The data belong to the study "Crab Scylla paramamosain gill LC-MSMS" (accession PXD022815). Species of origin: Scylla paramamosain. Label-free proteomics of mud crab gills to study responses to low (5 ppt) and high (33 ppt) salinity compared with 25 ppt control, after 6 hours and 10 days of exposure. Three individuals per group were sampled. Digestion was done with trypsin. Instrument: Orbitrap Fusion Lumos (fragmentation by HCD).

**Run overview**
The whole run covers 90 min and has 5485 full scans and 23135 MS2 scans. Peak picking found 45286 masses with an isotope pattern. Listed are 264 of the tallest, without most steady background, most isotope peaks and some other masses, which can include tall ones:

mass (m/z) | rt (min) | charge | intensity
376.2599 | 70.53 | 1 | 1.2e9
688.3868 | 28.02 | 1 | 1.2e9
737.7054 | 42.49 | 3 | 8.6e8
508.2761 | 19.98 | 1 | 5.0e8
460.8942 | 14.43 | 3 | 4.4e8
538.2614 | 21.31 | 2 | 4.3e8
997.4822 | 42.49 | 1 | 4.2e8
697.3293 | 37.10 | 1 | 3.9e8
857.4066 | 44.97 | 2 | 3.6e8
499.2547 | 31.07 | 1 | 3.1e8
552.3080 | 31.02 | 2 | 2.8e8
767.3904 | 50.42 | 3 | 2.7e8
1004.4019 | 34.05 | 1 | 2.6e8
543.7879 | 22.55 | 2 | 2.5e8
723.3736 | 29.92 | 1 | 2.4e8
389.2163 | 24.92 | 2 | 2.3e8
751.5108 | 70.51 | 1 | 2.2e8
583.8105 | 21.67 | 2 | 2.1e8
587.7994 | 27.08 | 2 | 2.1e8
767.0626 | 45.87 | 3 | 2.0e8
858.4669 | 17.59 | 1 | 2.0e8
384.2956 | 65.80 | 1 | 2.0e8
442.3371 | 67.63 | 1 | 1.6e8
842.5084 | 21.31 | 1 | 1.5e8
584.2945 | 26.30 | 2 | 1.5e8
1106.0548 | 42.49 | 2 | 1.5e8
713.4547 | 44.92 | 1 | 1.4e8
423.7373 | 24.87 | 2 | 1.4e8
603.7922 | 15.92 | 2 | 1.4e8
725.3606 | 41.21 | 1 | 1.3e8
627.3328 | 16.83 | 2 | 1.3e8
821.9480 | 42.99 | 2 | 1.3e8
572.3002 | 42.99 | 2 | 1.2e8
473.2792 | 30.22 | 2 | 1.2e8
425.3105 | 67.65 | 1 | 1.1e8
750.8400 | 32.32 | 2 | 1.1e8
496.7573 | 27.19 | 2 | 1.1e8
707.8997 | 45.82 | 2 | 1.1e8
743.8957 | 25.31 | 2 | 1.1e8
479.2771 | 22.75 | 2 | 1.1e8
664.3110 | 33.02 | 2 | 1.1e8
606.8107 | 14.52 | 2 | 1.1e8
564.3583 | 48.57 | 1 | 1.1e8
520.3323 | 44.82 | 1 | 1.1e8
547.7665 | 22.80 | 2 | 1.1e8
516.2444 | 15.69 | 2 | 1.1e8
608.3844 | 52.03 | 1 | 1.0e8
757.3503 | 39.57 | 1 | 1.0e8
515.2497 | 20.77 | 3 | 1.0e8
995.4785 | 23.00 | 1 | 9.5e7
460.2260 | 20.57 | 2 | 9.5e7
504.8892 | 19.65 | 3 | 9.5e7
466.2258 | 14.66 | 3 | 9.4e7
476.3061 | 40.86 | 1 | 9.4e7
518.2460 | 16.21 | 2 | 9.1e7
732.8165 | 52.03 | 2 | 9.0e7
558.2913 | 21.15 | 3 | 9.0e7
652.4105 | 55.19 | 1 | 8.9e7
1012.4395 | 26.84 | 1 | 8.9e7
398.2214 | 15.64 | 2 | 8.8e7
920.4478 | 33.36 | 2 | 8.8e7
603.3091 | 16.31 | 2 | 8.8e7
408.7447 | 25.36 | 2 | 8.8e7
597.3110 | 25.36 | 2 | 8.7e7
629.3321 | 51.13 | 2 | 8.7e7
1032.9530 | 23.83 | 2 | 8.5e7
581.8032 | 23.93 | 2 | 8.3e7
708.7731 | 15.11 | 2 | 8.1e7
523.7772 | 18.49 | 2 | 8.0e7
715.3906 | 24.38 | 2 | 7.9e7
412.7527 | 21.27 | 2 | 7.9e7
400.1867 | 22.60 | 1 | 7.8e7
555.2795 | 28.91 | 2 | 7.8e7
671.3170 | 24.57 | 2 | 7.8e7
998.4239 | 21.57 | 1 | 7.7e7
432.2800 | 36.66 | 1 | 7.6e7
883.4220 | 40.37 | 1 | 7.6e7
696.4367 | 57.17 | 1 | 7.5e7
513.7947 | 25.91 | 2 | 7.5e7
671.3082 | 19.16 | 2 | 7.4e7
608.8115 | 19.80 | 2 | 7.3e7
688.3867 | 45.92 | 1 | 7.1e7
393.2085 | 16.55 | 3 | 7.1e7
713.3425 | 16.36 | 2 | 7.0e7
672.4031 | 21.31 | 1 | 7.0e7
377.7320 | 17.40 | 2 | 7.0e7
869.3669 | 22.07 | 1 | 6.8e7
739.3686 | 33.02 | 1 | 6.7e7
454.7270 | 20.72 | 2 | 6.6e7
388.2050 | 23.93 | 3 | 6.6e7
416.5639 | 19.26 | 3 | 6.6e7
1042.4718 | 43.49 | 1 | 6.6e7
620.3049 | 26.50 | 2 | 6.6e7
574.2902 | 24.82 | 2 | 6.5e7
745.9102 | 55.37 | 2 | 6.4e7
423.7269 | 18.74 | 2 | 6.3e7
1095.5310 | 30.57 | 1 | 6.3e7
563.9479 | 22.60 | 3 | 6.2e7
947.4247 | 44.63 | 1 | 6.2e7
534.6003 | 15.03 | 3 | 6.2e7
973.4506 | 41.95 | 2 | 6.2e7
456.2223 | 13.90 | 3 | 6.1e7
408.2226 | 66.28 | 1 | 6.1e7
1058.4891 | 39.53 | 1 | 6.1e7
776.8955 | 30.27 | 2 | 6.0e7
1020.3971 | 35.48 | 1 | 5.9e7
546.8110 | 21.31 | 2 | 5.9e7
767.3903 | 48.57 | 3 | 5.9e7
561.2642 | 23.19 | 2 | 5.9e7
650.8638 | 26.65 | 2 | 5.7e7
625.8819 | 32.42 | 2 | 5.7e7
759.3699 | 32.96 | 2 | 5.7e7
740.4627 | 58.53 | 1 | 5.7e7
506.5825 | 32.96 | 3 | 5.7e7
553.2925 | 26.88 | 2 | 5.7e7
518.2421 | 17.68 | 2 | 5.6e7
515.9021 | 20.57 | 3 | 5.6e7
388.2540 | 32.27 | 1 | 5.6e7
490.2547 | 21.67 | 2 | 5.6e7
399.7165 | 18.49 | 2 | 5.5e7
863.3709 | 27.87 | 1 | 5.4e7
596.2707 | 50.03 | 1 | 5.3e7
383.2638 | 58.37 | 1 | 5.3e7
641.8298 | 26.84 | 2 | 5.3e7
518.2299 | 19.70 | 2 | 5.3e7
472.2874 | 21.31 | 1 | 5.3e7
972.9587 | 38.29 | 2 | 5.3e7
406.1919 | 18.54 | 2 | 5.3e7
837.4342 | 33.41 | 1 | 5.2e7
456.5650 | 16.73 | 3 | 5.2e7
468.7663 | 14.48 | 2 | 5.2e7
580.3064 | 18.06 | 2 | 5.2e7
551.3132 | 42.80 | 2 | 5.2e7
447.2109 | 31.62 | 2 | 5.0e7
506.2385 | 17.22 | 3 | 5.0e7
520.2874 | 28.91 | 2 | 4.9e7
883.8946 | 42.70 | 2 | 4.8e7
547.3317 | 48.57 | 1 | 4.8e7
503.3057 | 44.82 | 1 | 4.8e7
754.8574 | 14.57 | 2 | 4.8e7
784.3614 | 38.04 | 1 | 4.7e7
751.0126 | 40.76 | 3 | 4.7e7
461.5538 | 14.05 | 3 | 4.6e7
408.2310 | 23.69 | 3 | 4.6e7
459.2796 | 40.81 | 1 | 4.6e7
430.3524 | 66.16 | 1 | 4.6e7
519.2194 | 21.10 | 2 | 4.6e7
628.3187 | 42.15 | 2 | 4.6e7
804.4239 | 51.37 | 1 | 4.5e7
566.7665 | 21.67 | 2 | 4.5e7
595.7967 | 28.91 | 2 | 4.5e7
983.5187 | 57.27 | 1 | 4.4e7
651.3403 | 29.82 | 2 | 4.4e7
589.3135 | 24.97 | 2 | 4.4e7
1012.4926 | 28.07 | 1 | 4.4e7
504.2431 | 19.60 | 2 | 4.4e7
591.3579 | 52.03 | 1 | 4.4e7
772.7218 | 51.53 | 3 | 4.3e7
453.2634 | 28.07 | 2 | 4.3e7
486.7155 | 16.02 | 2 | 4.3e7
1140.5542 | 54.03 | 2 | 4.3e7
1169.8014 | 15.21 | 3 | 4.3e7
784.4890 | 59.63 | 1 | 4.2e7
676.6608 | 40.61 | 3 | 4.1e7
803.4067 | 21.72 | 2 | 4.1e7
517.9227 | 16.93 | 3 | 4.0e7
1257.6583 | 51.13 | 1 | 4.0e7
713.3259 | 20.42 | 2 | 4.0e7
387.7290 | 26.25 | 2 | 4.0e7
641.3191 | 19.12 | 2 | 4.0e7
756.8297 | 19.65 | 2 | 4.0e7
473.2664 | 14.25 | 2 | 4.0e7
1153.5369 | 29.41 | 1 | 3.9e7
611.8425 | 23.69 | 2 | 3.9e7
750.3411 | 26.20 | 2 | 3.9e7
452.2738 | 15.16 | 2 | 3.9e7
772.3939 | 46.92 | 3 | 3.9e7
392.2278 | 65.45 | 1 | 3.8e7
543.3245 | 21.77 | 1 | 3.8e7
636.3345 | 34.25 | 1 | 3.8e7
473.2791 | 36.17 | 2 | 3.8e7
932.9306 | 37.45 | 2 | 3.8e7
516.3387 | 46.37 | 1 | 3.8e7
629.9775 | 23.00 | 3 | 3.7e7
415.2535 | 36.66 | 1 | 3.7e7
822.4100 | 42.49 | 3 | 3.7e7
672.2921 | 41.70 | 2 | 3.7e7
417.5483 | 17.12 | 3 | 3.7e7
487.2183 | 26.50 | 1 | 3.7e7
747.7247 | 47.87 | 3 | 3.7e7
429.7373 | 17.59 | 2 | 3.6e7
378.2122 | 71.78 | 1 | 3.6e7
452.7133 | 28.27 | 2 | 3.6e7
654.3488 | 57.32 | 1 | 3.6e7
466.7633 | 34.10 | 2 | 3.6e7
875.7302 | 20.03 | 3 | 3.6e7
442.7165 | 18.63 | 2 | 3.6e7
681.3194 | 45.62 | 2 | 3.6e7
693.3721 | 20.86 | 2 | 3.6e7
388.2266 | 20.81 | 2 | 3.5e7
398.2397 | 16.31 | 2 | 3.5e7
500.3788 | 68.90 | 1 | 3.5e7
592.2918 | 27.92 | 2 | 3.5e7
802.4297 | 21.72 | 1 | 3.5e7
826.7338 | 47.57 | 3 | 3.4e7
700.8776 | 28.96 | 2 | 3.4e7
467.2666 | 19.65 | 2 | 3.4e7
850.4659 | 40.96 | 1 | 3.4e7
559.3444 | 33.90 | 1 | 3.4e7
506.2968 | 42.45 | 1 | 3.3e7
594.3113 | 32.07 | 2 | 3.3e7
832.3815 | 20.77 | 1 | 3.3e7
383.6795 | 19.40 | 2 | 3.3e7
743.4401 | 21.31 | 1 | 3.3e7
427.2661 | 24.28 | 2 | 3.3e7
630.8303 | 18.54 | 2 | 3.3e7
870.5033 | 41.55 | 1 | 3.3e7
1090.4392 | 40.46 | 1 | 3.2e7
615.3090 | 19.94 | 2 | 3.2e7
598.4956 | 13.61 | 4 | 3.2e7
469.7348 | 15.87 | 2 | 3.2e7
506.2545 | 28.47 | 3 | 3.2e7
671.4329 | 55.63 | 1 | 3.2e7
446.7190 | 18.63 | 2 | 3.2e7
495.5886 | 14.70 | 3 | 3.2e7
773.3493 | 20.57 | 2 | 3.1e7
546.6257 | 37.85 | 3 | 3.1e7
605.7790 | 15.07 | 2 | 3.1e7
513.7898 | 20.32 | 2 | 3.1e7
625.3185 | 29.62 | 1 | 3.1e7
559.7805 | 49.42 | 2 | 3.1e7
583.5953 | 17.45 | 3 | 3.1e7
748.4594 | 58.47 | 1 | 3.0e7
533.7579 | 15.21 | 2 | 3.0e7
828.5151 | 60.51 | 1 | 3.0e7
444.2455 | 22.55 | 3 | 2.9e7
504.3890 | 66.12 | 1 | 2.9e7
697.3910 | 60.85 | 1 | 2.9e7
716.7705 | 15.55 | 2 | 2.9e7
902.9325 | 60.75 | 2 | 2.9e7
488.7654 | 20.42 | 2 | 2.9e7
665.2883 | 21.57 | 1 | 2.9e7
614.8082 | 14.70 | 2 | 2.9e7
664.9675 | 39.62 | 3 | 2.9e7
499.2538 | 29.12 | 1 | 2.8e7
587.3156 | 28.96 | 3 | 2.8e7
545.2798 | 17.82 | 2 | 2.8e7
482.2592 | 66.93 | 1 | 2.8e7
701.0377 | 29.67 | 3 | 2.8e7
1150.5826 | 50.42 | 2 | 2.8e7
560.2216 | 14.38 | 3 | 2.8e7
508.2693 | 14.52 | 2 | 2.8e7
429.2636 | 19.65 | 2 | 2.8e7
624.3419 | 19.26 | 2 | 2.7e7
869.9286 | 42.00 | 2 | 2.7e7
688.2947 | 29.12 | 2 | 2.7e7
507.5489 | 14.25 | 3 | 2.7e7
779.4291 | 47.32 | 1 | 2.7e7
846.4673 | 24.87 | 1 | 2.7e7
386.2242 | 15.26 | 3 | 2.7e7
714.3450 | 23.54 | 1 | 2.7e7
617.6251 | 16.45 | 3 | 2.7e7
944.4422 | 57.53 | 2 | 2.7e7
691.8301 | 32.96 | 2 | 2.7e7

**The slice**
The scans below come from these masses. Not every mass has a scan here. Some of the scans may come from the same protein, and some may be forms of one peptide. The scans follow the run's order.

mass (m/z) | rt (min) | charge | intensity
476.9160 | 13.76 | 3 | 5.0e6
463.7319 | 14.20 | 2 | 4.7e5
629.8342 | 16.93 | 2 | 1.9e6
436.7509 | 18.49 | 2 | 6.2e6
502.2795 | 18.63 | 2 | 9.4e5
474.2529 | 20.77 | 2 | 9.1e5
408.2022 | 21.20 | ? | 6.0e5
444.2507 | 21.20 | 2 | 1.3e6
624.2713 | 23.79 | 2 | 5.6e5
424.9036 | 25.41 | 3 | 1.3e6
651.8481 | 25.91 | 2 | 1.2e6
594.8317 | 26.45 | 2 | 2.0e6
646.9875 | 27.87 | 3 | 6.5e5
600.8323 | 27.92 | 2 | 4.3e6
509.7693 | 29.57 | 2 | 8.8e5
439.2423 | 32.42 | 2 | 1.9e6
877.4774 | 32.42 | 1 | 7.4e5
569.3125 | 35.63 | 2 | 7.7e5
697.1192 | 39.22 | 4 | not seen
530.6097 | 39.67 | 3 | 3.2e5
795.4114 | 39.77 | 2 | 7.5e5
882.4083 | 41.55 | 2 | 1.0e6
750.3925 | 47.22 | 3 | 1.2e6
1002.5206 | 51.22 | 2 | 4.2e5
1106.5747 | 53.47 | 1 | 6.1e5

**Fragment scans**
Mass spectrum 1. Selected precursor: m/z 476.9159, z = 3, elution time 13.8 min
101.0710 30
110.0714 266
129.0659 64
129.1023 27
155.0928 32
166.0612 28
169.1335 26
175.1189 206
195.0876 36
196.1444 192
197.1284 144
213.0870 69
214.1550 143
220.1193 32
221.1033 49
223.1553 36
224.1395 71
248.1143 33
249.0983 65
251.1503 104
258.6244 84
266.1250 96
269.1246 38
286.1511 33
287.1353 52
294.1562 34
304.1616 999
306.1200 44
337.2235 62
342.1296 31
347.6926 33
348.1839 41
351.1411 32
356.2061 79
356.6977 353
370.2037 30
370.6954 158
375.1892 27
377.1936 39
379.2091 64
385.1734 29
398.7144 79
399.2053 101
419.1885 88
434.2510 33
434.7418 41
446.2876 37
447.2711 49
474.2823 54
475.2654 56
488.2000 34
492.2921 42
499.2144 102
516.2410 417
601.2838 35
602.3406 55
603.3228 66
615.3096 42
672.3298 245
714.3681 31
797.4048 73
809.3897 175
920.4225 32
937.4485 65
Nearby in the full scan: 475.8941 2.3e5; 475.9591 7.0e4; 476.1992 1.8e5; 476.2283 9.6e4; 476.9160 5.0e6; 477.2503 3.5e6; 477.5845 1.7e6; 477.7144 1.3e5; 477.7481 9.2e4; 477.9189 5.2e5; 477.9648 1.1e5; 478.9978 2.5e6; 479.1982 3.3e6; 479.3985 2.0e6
Possible identities:
1. QILHQHGVPDER - high
Fragment matches: {"175.1189": "y1", "304.1616": "y2", "419.1885": "y3", "516.2410": "y4", "258.6244": "y4^2+", "615.3096": "y5", "672.3298": "y6", "809.3897": "y7", "937.4485": "y8", "492.2921": "b4", "379.2091": "b6^2+", "286.1511": "y2-18", "287.1353": "y2-17", "499.2144": "y4-17", "920.4225": "y8-17", "224.1395": "b2-18", "337.2235": "b3-18", "474.2823": "b4-18", "475.2654": "b4-17", "602.3406": "b5-18", "603.3228": "b5-17", "370.2037": "b6-18^2+", "370.6954": "b6-17^2+", "797.4048": "b7-17", "398.7144": "b7-18^2+", "399.2053": "b7-17^2+", "101.0710": "a1", "214.1550": "a2", "169.1335": "internal VP-28", "195.0876": "internal HG", "197.1284": "internal VP", "213.0870": "internal PD", "223.1553": "internal LH-28", "251.1503": "internal LH", "266.1250": "internal HQ", "294.1562": "internal HGV", "342.1296": "internal PDE", "110.0714": "immonium H"}

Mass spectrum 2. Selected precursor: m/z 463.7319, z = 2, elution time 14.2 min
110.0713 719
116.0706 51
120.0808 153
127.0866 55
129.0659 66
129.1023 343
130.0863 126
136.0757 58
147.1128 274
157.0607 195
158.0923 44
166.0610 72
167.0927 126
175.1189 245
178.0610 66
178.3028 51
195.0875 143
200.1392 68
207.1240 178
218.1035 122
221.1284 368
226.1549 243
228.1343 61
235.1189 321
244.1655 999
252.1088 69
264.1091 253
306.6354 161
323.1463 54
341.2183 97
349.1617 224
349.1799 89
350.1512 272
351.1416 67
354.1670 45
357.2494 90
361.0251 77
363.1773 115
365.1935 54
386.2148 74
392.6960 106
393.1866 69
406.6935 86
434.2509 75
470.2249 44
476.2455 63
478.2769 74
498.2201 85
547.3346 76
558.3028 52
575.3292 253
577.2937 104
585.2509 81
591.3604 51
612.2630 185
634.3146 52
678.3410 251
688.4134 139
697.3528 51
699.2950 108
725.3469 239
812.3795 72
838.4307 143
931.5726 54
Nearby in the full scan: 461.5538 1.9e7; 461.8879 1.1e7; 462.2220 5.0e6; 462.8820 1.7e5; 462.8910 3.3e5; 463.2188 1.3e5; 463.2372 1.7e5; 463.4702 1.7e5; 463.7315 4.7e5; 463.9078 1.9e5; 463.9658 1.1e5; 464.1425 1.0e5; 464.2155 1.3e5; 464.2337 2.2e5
Possible identities:
1. TFTTTAER - fairly high
Fragment matches: {"175.1189": "y1", "476.2455": "y4", "577.2937": "y5", "678.3410": "y6", "158.0923": "y1-17", "221.1284": "a2", "120.0808": "immonium F"}

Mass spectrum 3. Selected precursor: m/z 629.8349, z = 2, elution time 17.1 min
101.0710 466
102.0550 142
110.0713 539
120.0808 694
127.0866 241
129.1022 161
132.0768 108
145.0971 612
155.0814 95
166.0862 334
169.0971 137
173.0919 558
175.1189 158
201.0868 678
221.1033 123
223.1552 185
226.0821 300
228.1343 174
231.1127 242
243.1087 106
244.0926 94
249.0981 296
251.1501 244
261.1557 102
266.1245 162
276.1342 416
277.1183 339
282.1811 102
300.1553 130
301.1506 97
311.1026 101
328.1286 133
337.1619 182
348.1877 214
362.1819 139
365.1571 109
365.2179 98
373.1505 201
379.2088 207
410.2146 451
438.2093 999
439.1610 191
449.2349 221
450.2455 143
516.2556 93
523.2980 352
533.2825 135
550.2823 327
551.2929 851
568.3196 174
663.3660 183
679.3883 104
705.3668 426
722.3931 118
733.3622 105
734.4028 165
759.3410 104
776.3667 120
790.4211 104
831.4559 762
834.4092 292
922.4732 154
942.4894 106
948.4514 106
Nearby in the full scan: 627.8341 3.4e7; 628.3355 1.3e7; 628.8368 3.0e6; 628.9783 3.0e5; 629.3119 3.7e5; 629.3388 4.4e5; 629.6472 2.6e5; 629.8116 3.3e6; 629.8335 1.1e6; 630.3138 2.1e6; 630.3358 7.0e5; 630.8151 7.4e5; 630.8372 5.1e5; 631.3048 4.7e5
Possible identities:
1. AEVQPALTTSGGK - high
Fragment matches: {"261.1557": "y3", "348.1877": "y4", "449.2349": "y5", "550.2823": "y6", "663.3660": "y7", "734.4028": "y8", "831.4559": "y9", "201.0868": "b2", "300.1553": "b3", "129.1022": "y1-18", "942.4894": "y10-17", "173.0919": "a2", "282.1811": "internal PAL", "101.0710": "immonium Q", "102.0550": "immonium E"}

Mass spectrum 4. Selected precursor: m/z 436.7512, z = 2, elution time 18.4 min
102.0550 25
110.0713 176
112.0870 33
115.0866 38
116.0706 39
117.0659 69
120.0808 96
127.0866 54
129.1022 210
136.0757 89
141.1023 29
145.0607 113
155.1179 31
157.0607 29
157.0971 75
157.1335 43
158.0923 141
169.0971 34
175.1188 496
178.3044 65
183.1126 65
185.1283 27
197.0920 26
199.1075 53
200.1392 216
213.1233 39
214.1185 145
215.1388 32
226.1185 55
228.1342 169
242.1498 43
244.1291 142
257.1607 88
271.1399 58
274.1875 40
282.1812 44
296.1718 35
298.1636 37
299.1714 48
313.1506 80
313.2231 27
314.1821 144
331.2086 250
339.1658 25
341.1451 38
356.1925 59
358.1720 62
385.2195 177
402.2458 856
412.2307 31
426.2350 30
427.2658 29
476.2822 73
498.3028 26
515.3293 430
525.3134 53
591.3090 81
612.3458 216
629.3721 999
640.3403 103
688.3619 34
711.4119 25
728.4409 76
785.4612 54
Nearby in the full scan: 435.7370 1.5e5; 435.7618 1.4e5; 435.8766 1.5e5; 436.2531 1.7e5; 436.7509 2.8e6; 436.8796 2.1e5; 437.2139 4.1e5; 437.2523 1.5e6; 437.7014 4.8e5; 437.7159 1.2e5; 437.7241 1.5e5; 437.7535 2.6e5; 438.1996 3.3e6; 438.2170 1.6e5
Possible identities:
1. SGVNIAGVR - high
Fragment matches: {"175.1188": "y1", "274.1875": "y2", "331.2086": "y3", "402.2458": "y4", "515.3293": "y5", "629.3721": "y6", "728.4409": "y7", "785.4612": "y8", "145.0607": "b2", "244.1291": "b3", "358.1720": "b4", "158.0923": "y1-17", "257.1607": "y2-17", "314.1821": "y3-17", "385.2195": "y4-17", "498.3028": "y5-17", "612.3458": "y6-17", "711.4119": "y7-17", "226.1185": "b3-18", "341.1451": "b4-17", "117.0659": "a2", "129.1022": "internal GV-28", "157.0971": "internal GV", "157.1335": "internal IA-28", "185.1283": "internal IA", "200.1392": "internal NI-28", "214.1185": "internal VN", "228.1342": "internal NI", "242.1498": "internal IAG", "271.1399": "internal GVN", "299.1714": "internal NIA", "356.1925": "internal NIAG", "112.0870": "immonium R-17"}

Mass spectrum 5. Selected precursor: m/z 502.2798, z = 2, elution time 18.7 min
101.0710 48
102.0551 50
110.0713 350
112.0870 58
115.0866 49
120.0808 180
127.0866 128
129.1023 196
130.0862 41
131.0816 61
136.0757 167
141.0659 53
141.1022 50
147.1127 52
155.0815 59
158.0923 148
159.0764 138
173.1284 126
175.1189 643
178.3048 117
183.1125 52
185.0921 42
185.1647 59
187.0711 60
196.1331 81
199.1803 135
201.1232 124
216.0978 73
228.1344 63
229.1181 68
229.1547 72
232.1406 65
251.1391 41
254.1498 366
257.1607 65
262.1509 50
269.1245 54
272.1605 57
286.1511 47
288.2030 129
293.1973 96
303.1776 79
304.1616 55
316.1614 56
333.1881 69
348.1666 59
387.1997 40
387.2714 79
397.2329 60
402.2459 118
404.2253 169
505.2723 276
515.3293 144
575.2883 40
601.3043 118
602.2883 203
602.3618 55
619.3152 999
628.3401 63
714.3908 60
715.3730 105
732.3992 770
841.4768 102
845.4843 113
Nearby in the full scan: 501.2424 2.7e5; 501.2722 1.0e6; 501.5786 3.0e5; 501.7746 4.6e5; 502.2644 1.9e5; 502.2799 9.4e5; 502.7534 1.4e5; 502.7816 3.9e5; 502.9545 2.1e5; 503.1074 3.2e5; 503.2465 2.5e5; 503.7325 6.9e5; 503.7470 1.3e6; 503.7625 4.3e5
Possible identities:
1. ASIINTATGR - high
Fragment matches: {"175.1189": "y1", "232.1406": "y2", "333.1881": "y3", "404.2253": "y4", "505.2723": "y5", "619.3152": "y6", "732.3992": "y7", "845.4843": "y8", "159.0764": "b2", "272.1605": "b3", "158.0923": "y1-17", "316.1614": "y3-17", "387.1997": "y4-17", "601.3043": "y6-18", "602.2883": "y6-17", "714.3908": "y7-18", "715.3730": "y7-17", "141.0659": "b2-18", "254.1498": "b3-18", "131.0816": "a2", "173.1284": "internal SI-28", "183.1125": "internal SI-18", "201.1232": "internal SI", "216.0978": "internal NT", "228.1344": "internal IN", "112.0870": "immonium R-17"}

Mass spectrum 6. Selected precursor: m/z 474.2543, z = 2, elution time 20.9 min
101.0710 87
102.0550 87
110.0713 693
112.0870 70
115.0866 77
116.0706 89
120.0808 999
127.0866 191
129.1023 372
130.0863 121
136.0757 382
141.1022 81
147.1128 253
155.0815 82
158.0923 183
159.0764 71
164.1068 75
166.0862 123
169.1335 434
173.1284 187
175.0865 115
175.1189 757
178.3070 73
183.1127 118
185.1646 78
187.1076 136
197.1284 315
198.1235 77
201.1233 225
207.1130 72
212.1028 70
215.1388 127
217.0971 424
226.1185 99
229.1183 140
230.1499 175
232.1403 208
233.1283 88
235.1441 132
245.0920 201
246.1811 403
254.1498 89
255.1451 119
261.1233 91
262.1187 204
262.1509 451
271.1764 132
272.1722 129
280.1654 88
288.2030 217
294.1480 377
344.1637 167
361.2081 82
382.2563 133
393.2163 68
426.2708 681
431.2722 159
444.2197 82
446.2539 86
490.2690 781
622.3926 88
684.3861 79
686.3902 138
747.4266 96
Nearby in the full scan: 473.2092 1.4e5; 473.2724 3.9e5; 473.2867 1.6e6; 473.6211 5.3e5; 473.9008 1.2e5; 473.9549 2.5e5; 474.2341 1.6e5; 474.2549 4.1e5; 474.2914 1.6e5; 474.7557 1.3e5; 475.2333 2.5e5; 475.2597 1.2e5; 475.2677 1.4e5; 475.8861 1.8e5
Possible identities:
1. FNPVPVM[+15.9949]K - high
Fragment matches: {"147.1128": "y1", "294.1480": "y2", "393.2163": "y3", "490.2690": "y4", "686.3902": "y6", "262.1187": "b2", "129.1023": "y1-18", "130.0863": "y1-17", "230.1499": "y2-64", "426.2708": "y4-64", "622.3926": "y6-64", "245.0920": "b2-17", "344.1637": "internal PVM[+15.9949]", "120.0808": "immonium F"}

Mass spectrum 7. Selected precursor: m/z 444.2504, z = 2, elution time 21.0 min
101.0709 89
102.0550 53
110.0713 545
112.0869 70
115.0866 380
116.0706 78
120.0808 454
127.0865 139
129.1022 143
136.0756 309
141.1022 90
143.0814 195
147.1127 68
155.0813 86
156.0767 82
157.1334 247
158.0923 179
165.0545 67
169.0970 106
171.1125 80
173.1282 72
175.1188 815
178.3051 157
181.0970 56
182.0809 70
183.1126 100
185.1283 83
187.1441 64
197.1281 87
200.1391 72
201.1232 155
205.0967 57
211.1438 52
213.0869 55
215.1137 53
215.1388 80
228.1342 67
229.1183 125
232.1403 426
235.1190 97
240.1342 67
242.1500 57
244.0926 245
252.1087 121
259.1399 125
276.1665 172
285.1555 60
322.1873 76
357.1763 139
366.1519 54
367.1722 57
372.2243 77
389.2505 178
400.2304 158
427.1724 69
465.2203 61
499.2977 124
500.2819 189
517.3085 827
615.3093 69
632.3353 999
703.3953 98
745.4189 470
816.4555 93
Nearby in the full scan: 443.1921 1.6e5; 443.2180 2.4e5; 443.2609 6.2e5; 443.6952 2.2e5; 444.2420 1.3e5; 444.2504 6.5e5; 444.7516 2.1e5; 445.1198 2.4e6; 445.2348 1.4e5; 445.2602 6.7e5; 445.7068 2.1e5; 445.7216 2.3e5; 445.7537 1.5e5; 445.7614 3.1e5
Possible identities:
1. AALDQLTR - high
Fragment matches: {"175.1188": "y1", "276.1665": "y2", "389.2505": "y3", "517.3085": "y4", "632.3353": "y5", "745.4189": "y6", "816.4555": "y7", "143.0814": "b2", "158.0923": "y1-17", "259.1399": "y2-17", "372.2243": "y3-17", "499.2977": "y4-18", "500.2819": "y4-17", "615.3093": "y5-17", "115.0866": "a2", "157.1334": "internal AL-28", "185.1283": "internal AL", "187.1441": "internal LT-28", "197.1281": "internal LT-18", "201.1232": "internal LD-28", "215.1388": "internal LT", "229.1183": "internal LD", "242.1500": "internal QL", "244.0926": "internal DQ", "357.1763": "internal LDQ", "101.0709": "immonium Q", "112.0869": "immonium R-17"}

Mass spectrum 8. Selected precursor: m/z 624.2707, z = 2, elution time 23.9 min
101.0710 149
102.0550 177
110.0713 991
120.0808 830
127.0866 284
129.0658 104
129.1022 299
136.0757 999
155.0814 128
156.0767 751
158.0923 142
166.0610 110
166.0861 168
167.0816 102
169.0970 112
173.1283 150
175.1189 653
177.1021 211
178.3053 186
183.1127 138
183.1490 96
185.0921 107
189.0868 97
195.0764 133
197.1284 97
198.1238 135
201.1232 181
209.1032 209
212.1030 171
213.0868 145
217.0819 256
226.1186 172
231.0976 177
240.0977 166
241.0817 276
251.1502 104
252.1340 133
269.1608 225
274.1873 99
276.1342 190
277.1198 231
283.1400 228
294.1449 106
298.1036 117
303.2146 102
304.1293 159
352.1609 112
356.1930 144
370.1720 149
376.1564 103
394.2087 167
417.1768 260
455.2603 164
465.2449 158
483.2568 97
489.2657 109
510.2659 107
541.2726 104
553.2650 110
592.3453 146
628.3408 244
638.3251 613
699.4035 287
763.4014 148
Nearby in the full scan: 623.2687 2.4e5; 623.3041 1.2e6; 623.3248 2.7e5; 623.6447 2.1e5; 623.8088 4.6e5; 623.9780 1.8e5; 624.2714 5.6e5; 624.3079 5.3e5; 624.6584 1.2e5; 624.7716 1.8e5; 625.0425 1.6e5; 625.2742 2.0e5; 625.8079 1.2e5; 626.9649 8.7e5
Possible identities:
1. EEGFM[+15.9949]PGGASLH - fairly high
Fragment matches: {"156.0767": "y1", "269.1608": "y2", "356.1930": "y3", "541.2726": "y6", "638.3251": "y7", "251.1502": "y2-18", "241.0817": "b2-18", "298.1036": "b3-18", "102.0550": "a1", "231.0976": "a2", "212.1030": "internal PGG", "283.1400": "internal PGGA", "370.1720": "internal PGGAS", "483.2568": "internal PGGASL", "110.0713": "immonium H", "120.0808": "immonium F"}

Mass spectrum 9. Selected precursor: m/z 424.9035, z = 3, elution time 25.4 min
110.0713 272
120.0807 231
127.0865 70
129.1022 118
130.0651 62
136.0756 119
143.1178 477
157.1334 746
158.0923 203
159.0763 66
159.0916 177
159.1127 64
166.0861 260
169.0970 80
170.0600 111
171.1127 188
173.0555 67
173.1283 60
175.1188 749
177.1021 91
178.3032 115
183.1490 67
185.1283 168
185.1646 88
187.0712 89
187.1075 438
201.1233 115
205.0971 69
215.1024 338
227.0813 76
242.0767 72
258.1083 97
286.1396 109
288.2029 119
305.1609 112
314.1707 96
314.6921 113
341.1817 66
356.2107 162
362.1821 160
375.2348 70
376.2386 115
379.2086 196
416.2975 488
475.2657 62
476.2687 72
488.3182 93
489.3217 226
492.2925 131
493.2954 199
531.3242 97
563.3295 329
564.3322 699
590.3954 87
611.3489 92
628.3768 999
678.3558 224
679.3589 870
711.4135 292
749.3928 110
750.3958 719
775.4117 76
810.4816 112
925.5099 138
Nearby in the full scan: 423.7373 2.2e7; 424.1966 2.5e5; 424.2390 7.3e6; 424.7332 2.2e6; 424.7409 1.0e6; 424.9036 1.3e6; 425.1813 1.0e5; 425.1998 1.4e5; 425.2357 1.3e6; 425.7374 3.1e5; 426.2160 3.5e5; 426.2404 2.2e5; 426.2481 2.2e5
Possible identities:
1. ALVDVM[+15.9949]PDKLR - high
Fragment matches: {"175.1188": "y1", "288.2029": "y2", "416.2975": "y3", "531.3242": "y4", "628.3768": "y5", "314.6921": "y5^2+", "775.4117": "y6", "185.1283": "b2", "158.0923": "y1-17", "611.3489": "y5-17", "711.4135": "y6-64", "379.2086": "y6-18^2+", "810.4816": "y7-64", "925.5099": "y8-64", "157.1334": "a2", "314.1707": "internal VDV", "341.1817": "internal PDK"}

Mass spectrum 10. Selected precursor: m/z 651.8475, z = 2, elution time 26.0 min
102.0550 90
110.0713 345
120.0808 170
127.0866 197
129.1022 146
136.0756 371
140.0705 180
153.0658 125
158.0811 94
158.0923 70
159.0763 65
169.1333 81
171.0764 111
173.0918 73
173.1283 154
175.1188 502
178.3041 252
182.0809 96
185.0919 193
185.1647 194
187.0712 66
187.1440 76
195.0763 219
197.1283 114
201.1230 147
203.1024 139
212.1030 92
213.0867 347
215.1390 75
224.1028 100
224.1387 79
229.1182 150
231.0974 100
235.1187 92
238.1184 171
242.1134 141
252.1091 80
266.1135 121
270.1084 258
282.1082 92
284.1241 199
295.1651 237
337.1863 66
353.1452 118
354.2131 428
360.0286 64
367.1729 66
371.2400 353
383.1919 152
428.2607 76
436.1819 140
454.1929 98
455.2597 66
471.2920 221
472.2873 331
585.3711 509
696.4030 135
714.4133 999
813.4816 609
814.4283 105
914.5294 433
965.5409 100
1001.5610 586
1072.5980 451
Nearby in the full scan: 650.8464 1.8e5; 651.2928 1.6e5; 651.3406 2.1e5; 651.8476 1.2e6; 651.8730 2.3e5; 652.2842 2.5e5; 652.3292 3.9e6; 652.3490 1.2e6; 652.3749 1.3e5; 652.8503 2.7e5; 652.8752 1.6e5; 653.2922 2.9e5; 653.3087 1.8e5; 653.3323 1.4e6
Possible identities:
1. ETASTVELTPVR - high
Fragment matches: {"175.1188": "y1", "371.2400": "y3", "472.2873": "y4", "585.3711": "y5", "714.4133": "y6", "813.4816": "y7", "914.5294": "y8", "1001.5610": "y9", "1072.5980": "y10", "231.0974": "b2", "158.0923": "y1-17", "354.2131": "y3-17", "455.2597": "y4-17", "696.4030": "y6-18", "213.0867": "b2-18", "284.1241": "b3-18", "102.0550": "a1", "203.1024": "a2", "159.0763": "internal AS", "169.1333": "internal PV-28", "173.0918": "internal TA", "173.1283": "internal TV-28", "187.1440": "internal LT-28", "197.1283": "internal PV", "201.1230": "internal TV", "215.1390": "internal LT", "229.1182": "internal VE"}

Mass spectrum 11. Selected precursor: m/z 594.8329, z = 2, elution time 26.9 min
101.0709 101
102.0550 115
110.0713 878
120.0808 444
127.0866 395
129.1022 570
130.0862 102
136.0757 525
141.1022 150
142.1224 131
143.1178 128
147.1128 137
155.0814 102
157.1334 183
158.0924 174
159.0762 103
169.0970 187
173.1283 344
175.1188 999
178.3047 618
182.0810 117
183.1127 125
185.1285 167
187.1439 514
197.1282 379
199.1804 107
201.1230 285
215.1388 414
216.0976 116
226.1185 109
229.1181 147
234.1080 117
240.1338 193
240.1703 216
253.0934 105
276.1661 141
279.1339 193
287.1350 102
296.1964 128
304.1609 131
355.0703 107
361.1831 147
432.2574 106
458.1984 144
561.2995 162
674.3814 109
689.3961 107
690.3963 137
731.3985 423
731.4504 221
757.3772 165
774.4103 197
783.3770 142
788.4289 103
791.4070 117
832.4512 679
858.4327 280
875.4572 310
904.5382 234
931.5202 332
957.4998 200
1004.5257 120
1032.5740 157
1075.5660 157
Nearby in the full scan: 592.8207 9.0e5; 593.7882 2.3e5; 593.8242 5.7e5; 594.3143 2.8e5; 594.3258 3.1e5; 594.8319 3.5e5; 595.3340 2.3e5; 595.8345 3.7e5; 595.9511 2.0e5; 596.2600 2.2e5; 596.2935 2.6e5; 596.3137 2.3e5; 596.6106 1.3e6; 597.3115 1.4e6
Possible identities: not identified

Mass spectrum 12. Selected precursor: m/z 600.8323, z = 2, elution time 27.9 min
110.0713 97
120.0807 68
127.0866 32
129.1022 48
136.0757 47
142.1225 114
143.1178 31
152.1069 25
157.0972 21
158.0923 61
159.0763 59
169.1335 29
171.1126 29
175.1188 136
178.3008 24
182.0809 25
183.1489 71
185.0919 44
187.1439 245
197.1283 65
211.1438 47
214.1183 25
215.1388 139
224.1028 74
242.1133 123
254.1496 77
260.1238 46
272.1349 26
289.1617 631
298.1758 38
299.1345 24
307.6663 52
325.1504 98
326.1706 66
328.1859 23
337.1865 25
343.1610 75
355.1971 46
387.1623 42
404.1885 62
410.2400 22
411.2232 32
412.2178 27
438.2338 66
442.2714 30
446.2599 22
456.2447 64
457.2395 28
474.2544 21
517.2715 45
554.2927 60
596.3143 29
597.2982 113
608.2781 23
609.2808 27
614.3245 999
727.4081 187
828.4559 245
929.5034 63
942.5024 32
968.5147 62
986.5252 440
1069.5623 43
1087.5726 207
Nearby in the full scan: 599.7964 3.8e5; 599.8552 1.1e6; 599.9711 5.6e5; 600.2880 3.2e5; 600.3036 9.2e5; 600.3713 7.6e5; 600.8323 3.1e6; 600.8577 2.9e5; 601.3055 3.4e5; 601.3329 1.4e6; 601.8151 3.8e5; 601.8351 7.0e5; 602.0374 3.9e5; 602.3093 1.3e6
Possible identities:
1. ITGTTLPIDGGR - high
Fragment matches: {"175.1188": "y1", "289.1617": "y3", "404.1885": "y4", "517.2715": "y5", "614.3245": "y6", "307.6663": "y6^2+", "727.4081": "y7", "828.4559": "y8", "929.5034": "y9", "986.5252": "y10", "1087.5726": "y11", "215.1388": "b2", "474.2544": "b5", "158.0923": "y1-17", "272.1349": "y3-17", "387.1623": "y4-17", "596.3143": "y6-18", "597.2982": "y6-17", "968.5147": "y10-18", "1069.5623": "y11-18", "197.1283": "b2-18", "254.1496": "b3-18", "355.1971": "b4-18", "456.2447": "b5-18", "187.1439": "a2", "446.2599": "a5", "159.0763": "internal TG", "183.1489": "internal LP-28", "211.1438": "internal LP", "242.1133": "internal TGT-18", "260.1238": "internal TGT", "326.1706": "internal PID", "343.1610": "internal IDGG"}

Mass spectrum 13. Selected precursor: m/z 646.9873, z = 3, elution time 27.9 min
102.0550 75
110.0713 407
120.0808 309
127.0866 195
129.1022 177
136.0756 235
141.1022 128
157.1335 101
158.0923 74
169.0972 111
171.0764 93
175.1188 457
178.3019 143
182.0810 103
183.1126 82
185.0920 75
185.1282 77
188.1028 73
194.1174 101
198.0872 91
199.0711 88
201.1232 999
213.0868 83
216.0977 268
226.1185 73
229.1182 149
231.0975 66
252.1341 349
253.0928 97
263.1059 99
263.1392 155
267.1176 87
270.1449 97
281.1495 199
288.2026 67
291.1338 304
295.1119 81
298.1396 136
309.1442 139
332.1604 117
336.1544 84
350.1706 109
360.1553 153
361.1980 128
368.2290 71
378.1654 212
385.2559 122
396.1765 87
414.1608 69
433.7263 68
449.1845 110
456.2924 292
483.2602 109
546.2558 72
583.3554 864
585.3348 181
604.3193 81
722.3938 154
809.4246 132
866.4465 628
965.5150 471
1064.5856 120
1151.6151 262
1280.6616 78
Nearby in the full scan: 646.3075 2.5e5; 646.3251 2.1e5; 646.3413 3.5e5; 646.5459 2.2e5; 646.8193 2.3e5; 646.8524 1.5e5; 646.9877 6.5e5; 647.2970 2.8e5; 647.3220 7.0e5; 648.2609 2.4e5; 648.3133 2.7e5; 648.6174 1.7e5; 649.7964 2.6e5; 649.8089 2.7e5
Possible identities:
1. DLNTNTESVVGSHEAPIR - high
Fragment matches: {"175.1188": "y1", "288.2026": "y2", "385.2559": "y3", "456.2924": "y4", "585.3348": "y5", "722.3938": "y6", "809.4246": "y7", "866.4465": "y8", "433.7263": "y8^2+", "965.5150": "y9", "483.2602": "y9^2+", "1064.5856": "y10", "1151.6151": "y11", "1280.6616": "y12", "229.1182": "b2", "158.0923": "y1-17", "368.2290": "y3-17", "201.1232": "a2", "141.1022": "internal AP-28", "169.0972": "internal AP", "188.1028": "internal NT-28", "198.0872": "internal NT-18", "213.0868": "internal TE-18", "216.0977": "internal NT", "231.0975": "internal TE", "298.1396": "internal EAP", "102.0550": "immonium E", "110.0713": "immonium H"}

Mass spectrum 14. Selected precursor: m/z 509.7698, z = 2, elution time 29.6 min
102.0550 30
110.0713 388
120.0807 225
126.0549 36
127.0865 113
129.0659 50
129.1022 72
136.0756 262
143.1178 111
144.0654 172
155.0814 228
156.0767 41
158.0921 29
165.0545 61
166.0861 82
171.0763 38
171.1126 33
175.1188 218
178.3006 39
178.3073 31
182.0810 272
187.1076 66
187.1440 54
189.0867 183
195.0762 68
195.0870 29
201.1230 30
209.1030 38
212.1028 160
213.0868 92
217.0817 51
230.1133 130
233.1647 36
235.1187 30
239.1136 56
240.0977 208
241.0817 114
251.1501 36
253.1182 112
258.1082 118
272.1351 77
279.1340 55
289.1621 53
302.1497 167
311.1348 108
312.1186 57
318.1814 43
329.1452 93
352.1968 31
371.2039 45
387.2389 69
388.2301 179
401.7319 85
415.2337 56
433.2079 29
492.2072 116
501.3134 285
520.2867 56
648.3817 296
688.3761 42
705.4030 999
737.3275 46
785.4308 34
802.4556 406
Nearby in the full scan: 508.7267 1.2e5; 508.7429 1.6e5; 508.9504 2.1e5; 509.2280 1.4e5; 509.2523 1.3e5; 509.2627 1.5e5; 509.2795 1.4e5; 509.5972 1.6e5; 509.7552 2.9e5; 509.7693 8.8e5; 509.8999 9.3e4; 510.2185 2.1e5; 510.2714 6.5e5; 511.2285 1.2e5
Possible identities:
1. DTPGFIVNR - high
Fragment matches: {"175.1188": "y1", "289.1621": "y2", "388.2301": "y3", "501.3134": "y4", "648.3817": "y5", "705.4030": "y6", "802.4556": "y7", "401.7319": "y7^2+", "217.0817": "b2", "158.0921": "y1-17", "272.1351": "y2-17", "371.2039": "y3-17", "688.3761": "y6-17", "785.4308": "y7-17", "189.0867": "a2", "127.0865": "internal PG-28", "155.0814": "internal PG", "302.1497": "internal PGF", "318.1814": "internal GFI", "415.2337": "internal PGFI", "120.0807": "immonium F"}

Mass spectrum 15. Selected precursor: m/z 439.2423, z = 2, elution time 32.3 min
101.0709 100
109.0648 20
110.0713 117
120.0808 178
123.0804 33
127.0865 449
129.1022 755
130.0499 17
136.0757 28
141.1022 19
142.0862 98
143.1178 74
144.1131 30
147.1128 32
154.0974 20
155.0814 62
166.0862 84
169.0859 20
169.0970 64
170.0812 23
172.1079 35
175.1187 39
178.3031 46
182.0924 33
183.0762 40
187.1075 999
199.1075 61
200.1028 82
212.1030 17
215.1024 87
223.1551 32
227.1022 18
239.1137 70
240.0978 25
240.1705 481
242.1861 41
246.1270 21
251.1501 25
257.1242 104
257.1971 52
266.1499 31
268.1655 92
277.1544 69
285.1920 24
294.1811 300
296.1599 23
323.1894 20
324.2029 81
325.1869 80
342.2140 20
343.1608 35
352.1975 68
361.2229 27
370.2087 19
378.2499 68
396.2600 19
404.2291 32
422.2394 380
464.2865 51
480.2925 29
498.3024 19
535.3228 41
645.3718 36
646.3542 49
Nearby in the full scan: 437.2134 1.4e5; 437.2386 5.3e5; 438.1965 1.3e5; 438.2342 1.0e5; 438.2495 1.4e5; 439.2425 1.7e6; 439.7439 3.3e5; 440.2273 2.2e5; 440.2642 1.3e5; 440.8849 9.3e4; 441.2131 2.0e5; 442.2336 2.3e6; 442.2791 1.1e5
Possible identities:
1. DVQAGIKF - fairly high
Fragment matches: {"166.0862": "y1", "294.1811": "y2", "464.2865": "y4", "535.3228": "y5", "268.1655": "y5^2+", "215.1024": "b2", "343.1608": "b3", "277.1544": "y2-17", "646.3542": "y6-17", "187.1075": "a2", "257.1242": "internal QAG", "370.2087": "internal QAGI", "101.0709": "immonium Q", "120.0808": "immonium F"}

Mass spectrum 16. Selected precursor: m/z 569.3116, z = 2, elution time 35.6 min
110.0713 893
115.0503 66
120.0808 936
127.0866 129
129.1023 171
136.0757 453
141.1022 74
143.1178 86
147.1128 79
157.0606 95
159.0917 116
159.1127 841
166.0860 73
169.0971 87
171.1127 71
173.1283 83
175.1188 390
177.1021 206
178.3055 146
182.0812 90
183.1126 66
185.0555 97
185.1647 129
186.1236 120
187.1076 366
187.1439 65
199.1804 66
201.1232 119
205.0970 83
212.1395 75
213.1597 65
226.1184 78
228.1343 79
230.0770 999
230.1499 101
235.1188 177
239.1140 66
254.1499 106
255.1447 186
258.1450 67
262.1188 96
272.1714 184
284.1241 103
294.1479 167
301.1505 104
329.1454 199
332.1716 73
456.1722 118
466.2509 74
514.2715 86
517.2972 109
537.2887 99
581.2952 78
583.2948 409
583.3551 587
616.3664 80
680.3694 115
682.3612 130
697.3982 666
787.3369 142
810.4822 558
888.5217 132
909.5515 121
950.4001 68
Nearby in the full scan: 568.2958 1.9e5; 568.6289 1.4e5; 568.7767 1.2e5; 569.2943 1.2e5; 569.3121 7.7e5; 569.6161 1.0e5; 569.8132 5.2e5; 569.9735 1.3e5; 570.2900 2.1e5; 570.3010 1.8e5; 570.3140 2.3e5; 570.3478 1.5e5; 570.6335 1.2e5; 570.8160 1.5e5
Possible identities:
1. SVASLVSSIM[+15.9949]K - medium
Fragment matches: {"147.1128": "y1", "294.1479": "y2", "581.2952": "y5", "680.3694": "y6", "187.1076": "b2", "258.1450": "b3", "129.1023": "y1-18", "517.2972": "y5-64", "616.3664": "y6-64", "332.1716": "y6-17^2+", "169.0971": "b2-18", "159.1127": "a2", "230.1499": "a3"}

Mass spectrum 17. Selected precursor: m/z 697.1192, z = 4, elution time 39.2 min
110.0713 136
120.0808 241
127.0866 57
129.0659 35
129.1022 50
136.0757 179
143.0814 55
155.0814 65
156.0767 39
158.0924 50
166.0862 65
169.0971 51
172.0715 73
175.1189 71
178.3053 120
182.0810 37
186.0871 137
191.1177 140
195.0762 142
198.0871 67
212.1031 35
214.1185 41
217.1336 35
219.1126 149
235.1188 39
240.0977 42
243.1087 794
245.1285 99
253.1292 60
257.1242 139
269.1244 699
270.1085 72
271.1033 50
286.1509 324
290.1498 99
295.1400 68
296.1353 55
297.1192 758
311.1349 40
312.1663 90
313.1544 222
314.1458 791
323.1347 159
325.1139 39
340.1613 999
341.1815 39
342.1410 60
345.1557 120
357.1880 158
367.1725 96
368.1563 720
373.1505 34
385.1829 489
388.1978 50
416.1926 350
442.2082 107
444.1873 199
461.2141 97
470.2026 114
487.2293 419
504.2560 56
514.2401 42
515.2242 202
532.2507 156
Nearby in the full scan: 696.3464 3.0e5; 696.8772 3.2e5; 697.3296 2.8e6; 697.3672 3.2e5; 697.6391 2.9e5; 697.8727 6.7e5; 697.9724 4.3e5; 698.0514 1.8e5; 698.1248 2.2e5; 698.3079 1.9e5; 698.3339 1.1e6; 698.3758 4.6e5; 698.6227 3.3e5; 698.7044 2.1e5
Possible identities: no confident match

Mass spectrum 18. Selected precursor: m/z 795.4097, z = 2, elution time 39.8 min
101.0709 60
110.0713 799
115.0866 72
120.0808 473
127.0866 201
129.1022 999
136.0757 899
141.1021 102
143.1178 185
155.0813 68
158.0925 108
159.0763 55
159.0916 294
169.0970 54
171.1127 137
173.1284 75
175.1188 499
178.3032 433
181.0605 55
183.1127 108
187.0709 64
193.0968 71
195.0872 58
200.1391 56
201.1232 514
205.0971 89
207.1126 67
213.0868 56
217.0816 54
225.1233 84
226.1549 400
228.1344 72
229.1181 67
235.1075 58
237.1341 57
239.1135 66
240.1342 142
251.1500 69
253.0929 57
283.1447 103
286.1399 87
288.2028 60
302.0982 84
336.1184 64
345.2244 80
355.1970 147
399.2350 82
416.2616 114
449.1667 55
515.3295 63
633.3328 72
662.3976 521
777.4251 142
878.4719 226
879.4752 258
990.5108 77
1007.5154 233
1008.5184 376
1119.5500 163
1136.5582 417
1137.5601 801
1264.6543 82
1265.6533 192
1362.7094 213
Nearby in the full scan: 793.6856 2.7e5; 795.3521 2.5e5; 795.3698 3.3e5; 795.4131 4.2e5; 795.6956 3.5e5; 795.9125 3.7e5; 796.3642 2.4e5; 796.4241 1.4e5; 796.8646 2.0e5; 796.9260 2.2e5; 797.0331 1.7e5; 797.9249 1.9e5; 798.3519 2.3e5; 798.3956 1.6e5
Possible identities:
1. DIPKEETDFVAGLR - high
Fragment matches: {"175.1188": "y1", "288.2028": "y2", "345.2244": "y3", "416.2616": "y4", "515.3295": "y5", "662.3976": "y6", "777.4251": "y7", "878.4719": "y8", "1007.5154": "y9", "1136.5582": "y10", "1264.6543": "y11", "229.1181": "b2", "158.0925": "y1-17", "399.2350": "y4-17", "201.1232": "a2", "228.1344": "internal VAG", "355.1970": "internal PKE", "120.0808": "immonium F"}

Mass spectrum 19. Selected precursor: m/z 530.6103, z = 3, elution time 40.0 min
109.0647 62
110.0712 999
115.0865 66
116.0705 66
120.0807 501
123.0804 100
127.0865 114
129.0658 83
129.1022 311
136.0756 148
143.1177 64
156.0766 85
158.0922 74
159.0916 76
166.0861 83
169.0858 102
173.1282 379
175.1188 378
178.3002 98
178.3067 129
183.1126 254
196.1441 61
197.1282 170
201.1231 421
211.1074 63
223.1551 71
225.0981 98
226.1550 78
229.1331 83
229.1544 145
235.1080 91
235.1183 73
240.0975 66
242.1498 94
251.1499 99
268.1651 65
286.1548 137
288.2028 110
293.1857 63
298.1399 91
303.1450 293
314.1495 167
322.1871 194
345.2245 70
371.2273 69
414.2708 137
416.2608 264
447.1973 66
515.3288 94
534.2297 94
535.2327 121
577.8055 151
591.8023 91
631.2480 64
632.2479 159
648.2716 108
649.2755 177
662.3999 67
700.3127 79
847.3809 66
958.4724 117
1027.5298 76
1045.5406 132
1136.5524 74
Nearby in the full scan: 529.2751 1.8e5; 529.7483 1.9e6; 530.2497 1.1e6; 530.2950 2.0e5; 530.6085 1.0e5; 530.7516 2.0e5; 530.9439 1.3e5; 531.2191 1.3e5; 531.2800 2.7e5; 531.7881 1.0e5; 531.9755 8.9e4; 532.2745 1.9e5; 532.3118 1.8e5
The same neutral mass as scan 18, in a different charge state and at about the same time. The peaks in common include that scan's y1, y2, y3, y4, y5, y6 and y10.
Possible identities:
1. DIPKEETDFVAGLR - high
Fragment matches: {"175.1188": "y1", "288.2028": "y2", "345.2245": "y3", "416.2608": "y4", "515.3288": "y5", "662.3999": "y6", "1136.5524": "y10", "158.0922": "y1-17", "211.1074": "b2-18", "201.1231": "a2", "242.1498": "internal AGL", "700.3127": "internal PKEETD", "120.0807": "immonium F"}

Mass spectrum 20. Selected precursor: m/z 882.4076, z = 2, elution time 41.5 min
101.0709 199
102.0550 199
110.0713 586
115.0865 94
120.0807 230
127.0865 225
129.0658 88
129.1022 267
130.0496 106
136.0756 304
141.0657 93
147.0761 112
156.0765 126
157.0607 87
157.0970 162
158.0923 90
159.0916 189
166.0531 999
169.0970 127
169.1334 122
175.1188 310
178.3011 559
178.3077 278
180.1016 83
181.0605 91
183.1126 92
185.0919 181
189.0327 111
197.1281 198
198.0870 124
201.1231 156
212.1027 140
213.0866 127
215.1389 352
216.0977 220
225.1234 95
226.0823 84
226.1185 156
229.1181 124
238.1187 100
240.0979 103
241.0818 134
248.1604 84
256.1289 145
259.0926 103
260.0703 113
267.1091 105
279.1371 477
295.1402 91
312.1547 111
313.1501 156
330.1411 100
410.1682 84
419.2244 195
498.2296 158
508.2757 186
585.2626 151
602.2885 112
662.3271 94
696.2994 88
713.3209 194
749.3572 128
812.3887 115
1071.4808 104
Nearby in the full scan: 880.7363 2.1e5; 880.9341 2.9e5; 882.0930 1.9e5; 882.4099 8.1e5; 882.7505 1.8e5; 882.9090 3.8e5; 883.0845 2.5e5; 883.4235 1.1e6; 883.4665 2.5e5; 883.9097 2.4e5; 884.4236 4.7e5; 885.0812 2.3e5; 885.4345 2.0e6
Possible identities:
1. SPAGSNAQVEELSSQLM[+15.9949] - high
Fragment matches: {"166.0531": "y1", "279.1371": "y2", "185.0919": "b2", "256.1289": "b3", "313.1501": "b4", "585.2626": "b7", "713.3209": "b8", "812.3887": "b9", "215.1389": "y2-64", "238.1187": "b3-18", "295.1402": "b4-18", "696.2994": "b8-17", "157.0970": "a2", "198.0870": "internal AGS-18", "216.0977": "internal AGS", "226.1185": "internal PAG", "330.1411": "internal AGSN", "498.2296": "internal PAGSNA", "101.0709": "immonium Q", "102.0550": "immonium E"}

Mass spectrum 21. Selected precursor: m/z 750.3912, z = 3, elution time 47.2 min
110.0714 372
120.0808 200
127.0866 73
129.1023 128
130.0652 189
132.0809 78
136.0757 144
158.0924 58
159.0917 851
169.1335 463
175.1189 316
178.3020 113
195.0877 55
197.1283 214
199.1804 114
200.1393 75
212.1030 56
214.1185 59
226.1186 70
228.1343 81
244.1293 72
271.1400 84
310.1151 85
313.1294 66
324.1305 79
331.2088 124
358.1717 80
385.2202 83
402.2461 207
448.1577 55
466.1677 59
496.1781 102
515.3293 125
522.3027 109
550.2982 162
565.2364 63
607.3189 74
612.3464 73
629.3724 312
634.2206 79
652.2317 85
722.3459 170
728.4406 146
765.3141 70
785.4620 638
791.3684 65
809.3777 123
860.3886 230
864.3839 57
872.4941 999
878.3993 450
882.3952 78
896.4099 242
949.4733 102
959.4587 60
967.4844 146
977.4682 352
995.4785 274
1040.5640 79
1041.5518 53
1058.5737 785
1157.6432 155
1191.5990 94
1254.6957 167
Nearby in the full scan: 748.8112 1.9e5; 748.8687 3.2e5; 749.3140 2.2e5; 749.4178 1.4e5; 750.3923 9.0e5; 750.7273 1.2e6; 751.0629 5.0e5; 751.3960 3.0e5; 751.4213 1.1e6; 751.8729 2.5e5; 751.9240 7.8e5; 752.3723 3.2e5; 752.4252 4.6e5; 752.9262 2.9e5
Against scan 4, the neutral mass is about 1376.66 Da heavier. The peaks in common include scan 4's y1, y3, y4, y5, y6, y7 and y8.
Possible identities:
1. IIGEHGDSSVPVWSGVNIAGVR - high
Fragment matches: {"175.1189": "y1", "331.2088": "y3", "402.2461": "y4", "515.3293": "y5", "629.3724": "y6", "728.4406": "y7", "785.4620": "y8", "872.4941": "y9", "1058.5737": "y10", "1157.6432": "y11", "1254.6957": "y12", "550.2982": "b5", "607.3189": "b6", "722.3459": "b7", "809.3777": "b8", "896.4099": "b9", "995.4785": "b10", "1191.5990": "b12", "158.0924": "y1-17", "385.2202": "y4-17", "612.3464": "y6-17", "1040.5640": "y10-18", "1041.5518": "y10-17", "791.3684": "b8-18", "878.3993": "b9-18", "977.4682": "b10-18", "199.1804": "a2", "522.3027": "a5", "967.4844": "a10", "169.1335": "internal VP-28", "195.0877": "internal HG", "197.1283": "internal VP", "200.1393": "internal NI-28", "214.1185": "internal VN", "226.1186": "internal SGV-18", "228.1343": "internal NI", "244.1293": "internal SGV", "271.1400": "internal GVN", "310.1151": "internal HGD", "324.1305": "internal GEH", "358.1717": "internal SGVN", "110.0714": "immonium H", "159.0917": "immonium W"}

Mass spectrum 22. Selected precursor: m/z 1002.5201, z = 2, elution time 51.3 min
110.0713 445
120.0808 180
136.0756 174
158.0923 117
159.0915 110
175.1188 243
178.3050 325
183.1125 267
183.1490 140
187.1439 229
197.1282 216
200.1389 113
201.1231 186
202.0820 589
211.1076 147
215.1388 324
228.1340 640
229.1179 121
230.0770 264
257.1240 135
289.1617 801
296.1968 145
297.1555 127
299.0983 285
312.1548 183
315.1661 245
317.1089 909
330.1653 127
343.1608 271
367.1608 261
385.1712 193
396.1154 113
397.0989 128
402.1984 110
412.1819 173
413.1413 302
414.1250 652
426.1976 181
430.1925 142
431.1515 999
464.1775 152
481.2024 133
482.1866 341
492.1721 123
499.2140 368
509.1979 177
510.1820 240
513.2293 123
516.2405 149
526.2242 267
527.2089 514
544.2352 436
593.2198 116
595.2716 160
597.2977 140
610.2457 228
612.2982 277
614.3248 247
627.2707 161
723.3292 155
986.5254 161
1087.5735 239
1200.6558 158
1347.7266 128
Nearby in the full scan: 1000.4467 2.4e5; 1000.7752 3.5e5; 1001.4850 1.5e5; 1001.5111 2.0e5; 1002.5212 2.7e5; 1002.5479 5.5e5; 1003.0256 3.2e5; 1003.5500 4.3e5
Relative to scan 12, the neutral mass is about 803.38 Da heavier. The peaks in common include that scan's y1, y3, y6, y10 and y11.
Possible identities:
1. LASENAAFITGTTLPIDGGR - fairly high
Fragment matches: {"175.1188": "y1", "289.1617": "y3", "614.3248": "y6", "986.5254": "y10", "1087.5735": "y11", "1200.6558": "y12", "1347.7266": "y13", "158.0923": "y1-17", "597.2977": "y6-17", "120.0808": "immonium F"}

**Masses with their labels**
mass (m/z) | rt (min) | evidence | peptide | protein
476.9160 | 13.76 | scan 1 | QILHQHGVPDER | legumain (A0AAW0T2Z2)
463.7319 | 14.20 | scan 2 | TFTTTAER | Actin (A0AAW0UNA2)
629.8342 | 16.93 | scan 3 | AEVQPALTTSGGK | L-lactate dehydrogenase (A0AAW0UXI5)
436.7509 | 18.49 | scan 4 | SGVNIAGVR | L-lactate dehydrogenase (A0AAW0UXI5)
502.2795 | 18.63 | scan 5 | ASIINTATGR | 3-hydroxyisobutyrate dehydrogenase (A0AAW0UT38)
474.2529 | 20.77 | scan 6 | FNPVPVM[+15.9949]K | 3-hydroxyacyl-CoA dehydrogenase (A0AAW0TFN9)
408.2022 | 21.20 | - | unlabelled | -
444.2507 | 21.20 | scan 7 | AALDQLTR | Ketoreductase domain-containing protein (A0AAW0UNY0)
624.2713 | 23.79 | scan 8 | EEGFM[+15.9949]PGGASLH | Homogentisate 1,2-dioxygenase (A0AAW0SU86)
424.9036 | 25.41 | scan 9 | ALVDVM[+15.9949]PDKLR | L-lactate dehydrogenase (A0AAW0UXI5)
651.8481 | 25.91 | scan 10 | ETASTVELTPVR | Homogentisate 1,2-dioxygenase (A0AAW0SU86)
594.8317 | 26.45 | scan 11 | unlabelled | -
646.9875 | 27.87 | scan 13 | DLNTNTESVVGSHEAPIR | Mitotic checkpoint protein BUB3 (A0AAW0UWR4)
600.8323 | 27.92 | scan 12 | ITGTTLPIDGGR | Ketoreductase domain-containing protein (A0AAW0UNY0)
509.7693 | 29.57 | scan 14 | DTPGFIVNR | 3-hydroxyacyl-CoA dehydrogenase (A0AAW0TFN9)
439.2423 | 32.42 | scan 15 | DVQAGIKF | L-lactate dehydrogenase (A0AAW0UXI5)
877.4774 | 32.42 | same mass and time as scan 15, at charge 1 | DVQAGIKF | L-lactate dehydrogenase (A0AAW0UXI5)
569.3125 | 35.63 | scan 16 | SVASLVSSIM[+15.9949]K (uncertain) | L-lactate dehydrogenase (A0AAW0UXI5), if the peptide is right
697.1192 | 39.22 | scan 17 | unlabelled | -
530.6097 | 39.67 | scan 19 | DIPKEETDFVAGLR | Homogentisate 1,2-dioxygenase (A0AAW0SU86)
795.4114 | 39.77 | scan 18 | DIPKEETDFVAGLR | Homogentisate 1,2-dioxygenase (A0AAW0SU86)
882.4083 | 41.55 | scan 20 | SPAGSNAQVEELSSQLM[+15.9949] | Microtubule-associated protein RP/EB family member 1 (A0AAW0V705)
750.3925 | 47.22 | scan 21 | IIGEHGDSSVPVWSGVNIAGVR | L-lactate dehydrogenase (A0AAW0UXI5)
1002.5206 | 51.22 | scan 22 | LASENAAFITGTTLPIDGGR | Ketoreductase domain-containing protein (A0AAW0UNY0)
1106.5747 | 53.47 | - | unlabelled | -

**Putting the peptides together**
- Scans 3, 4, 9, 15 and 21: 5 peptides of L-lactate dehydrogenase (O3P69_000461, A0AAW0UXI5). These scans cover residues 61-73, 100-110, 240-261 and 376-383 of its 383 residues. Scan 16 may belong here too.
- Scans 6 and 14: 2 peptides of 3-hydroxyacyl-CoA dehydrogenase (O3P69_016416, A0AAW0TFN9). These scans cover residues 166-173 and 207-215 of its 309 residues.
- Scans 7, 12 and 22: 3 peptides of Ketoreductase domain-containing protein (O3P69_001147, A0AAW0UNY0). These scans cover residues 167-174 and 239-258 of its 264 residues.
- Scans 8, 10, 18 and 19: 3 peptides of Homogentisate 1,2-dioxygenase (O3P69_009501, A0AAW0SU86). These scans cover residues 102-115, 351-362 and 376-387 of its 441 residues.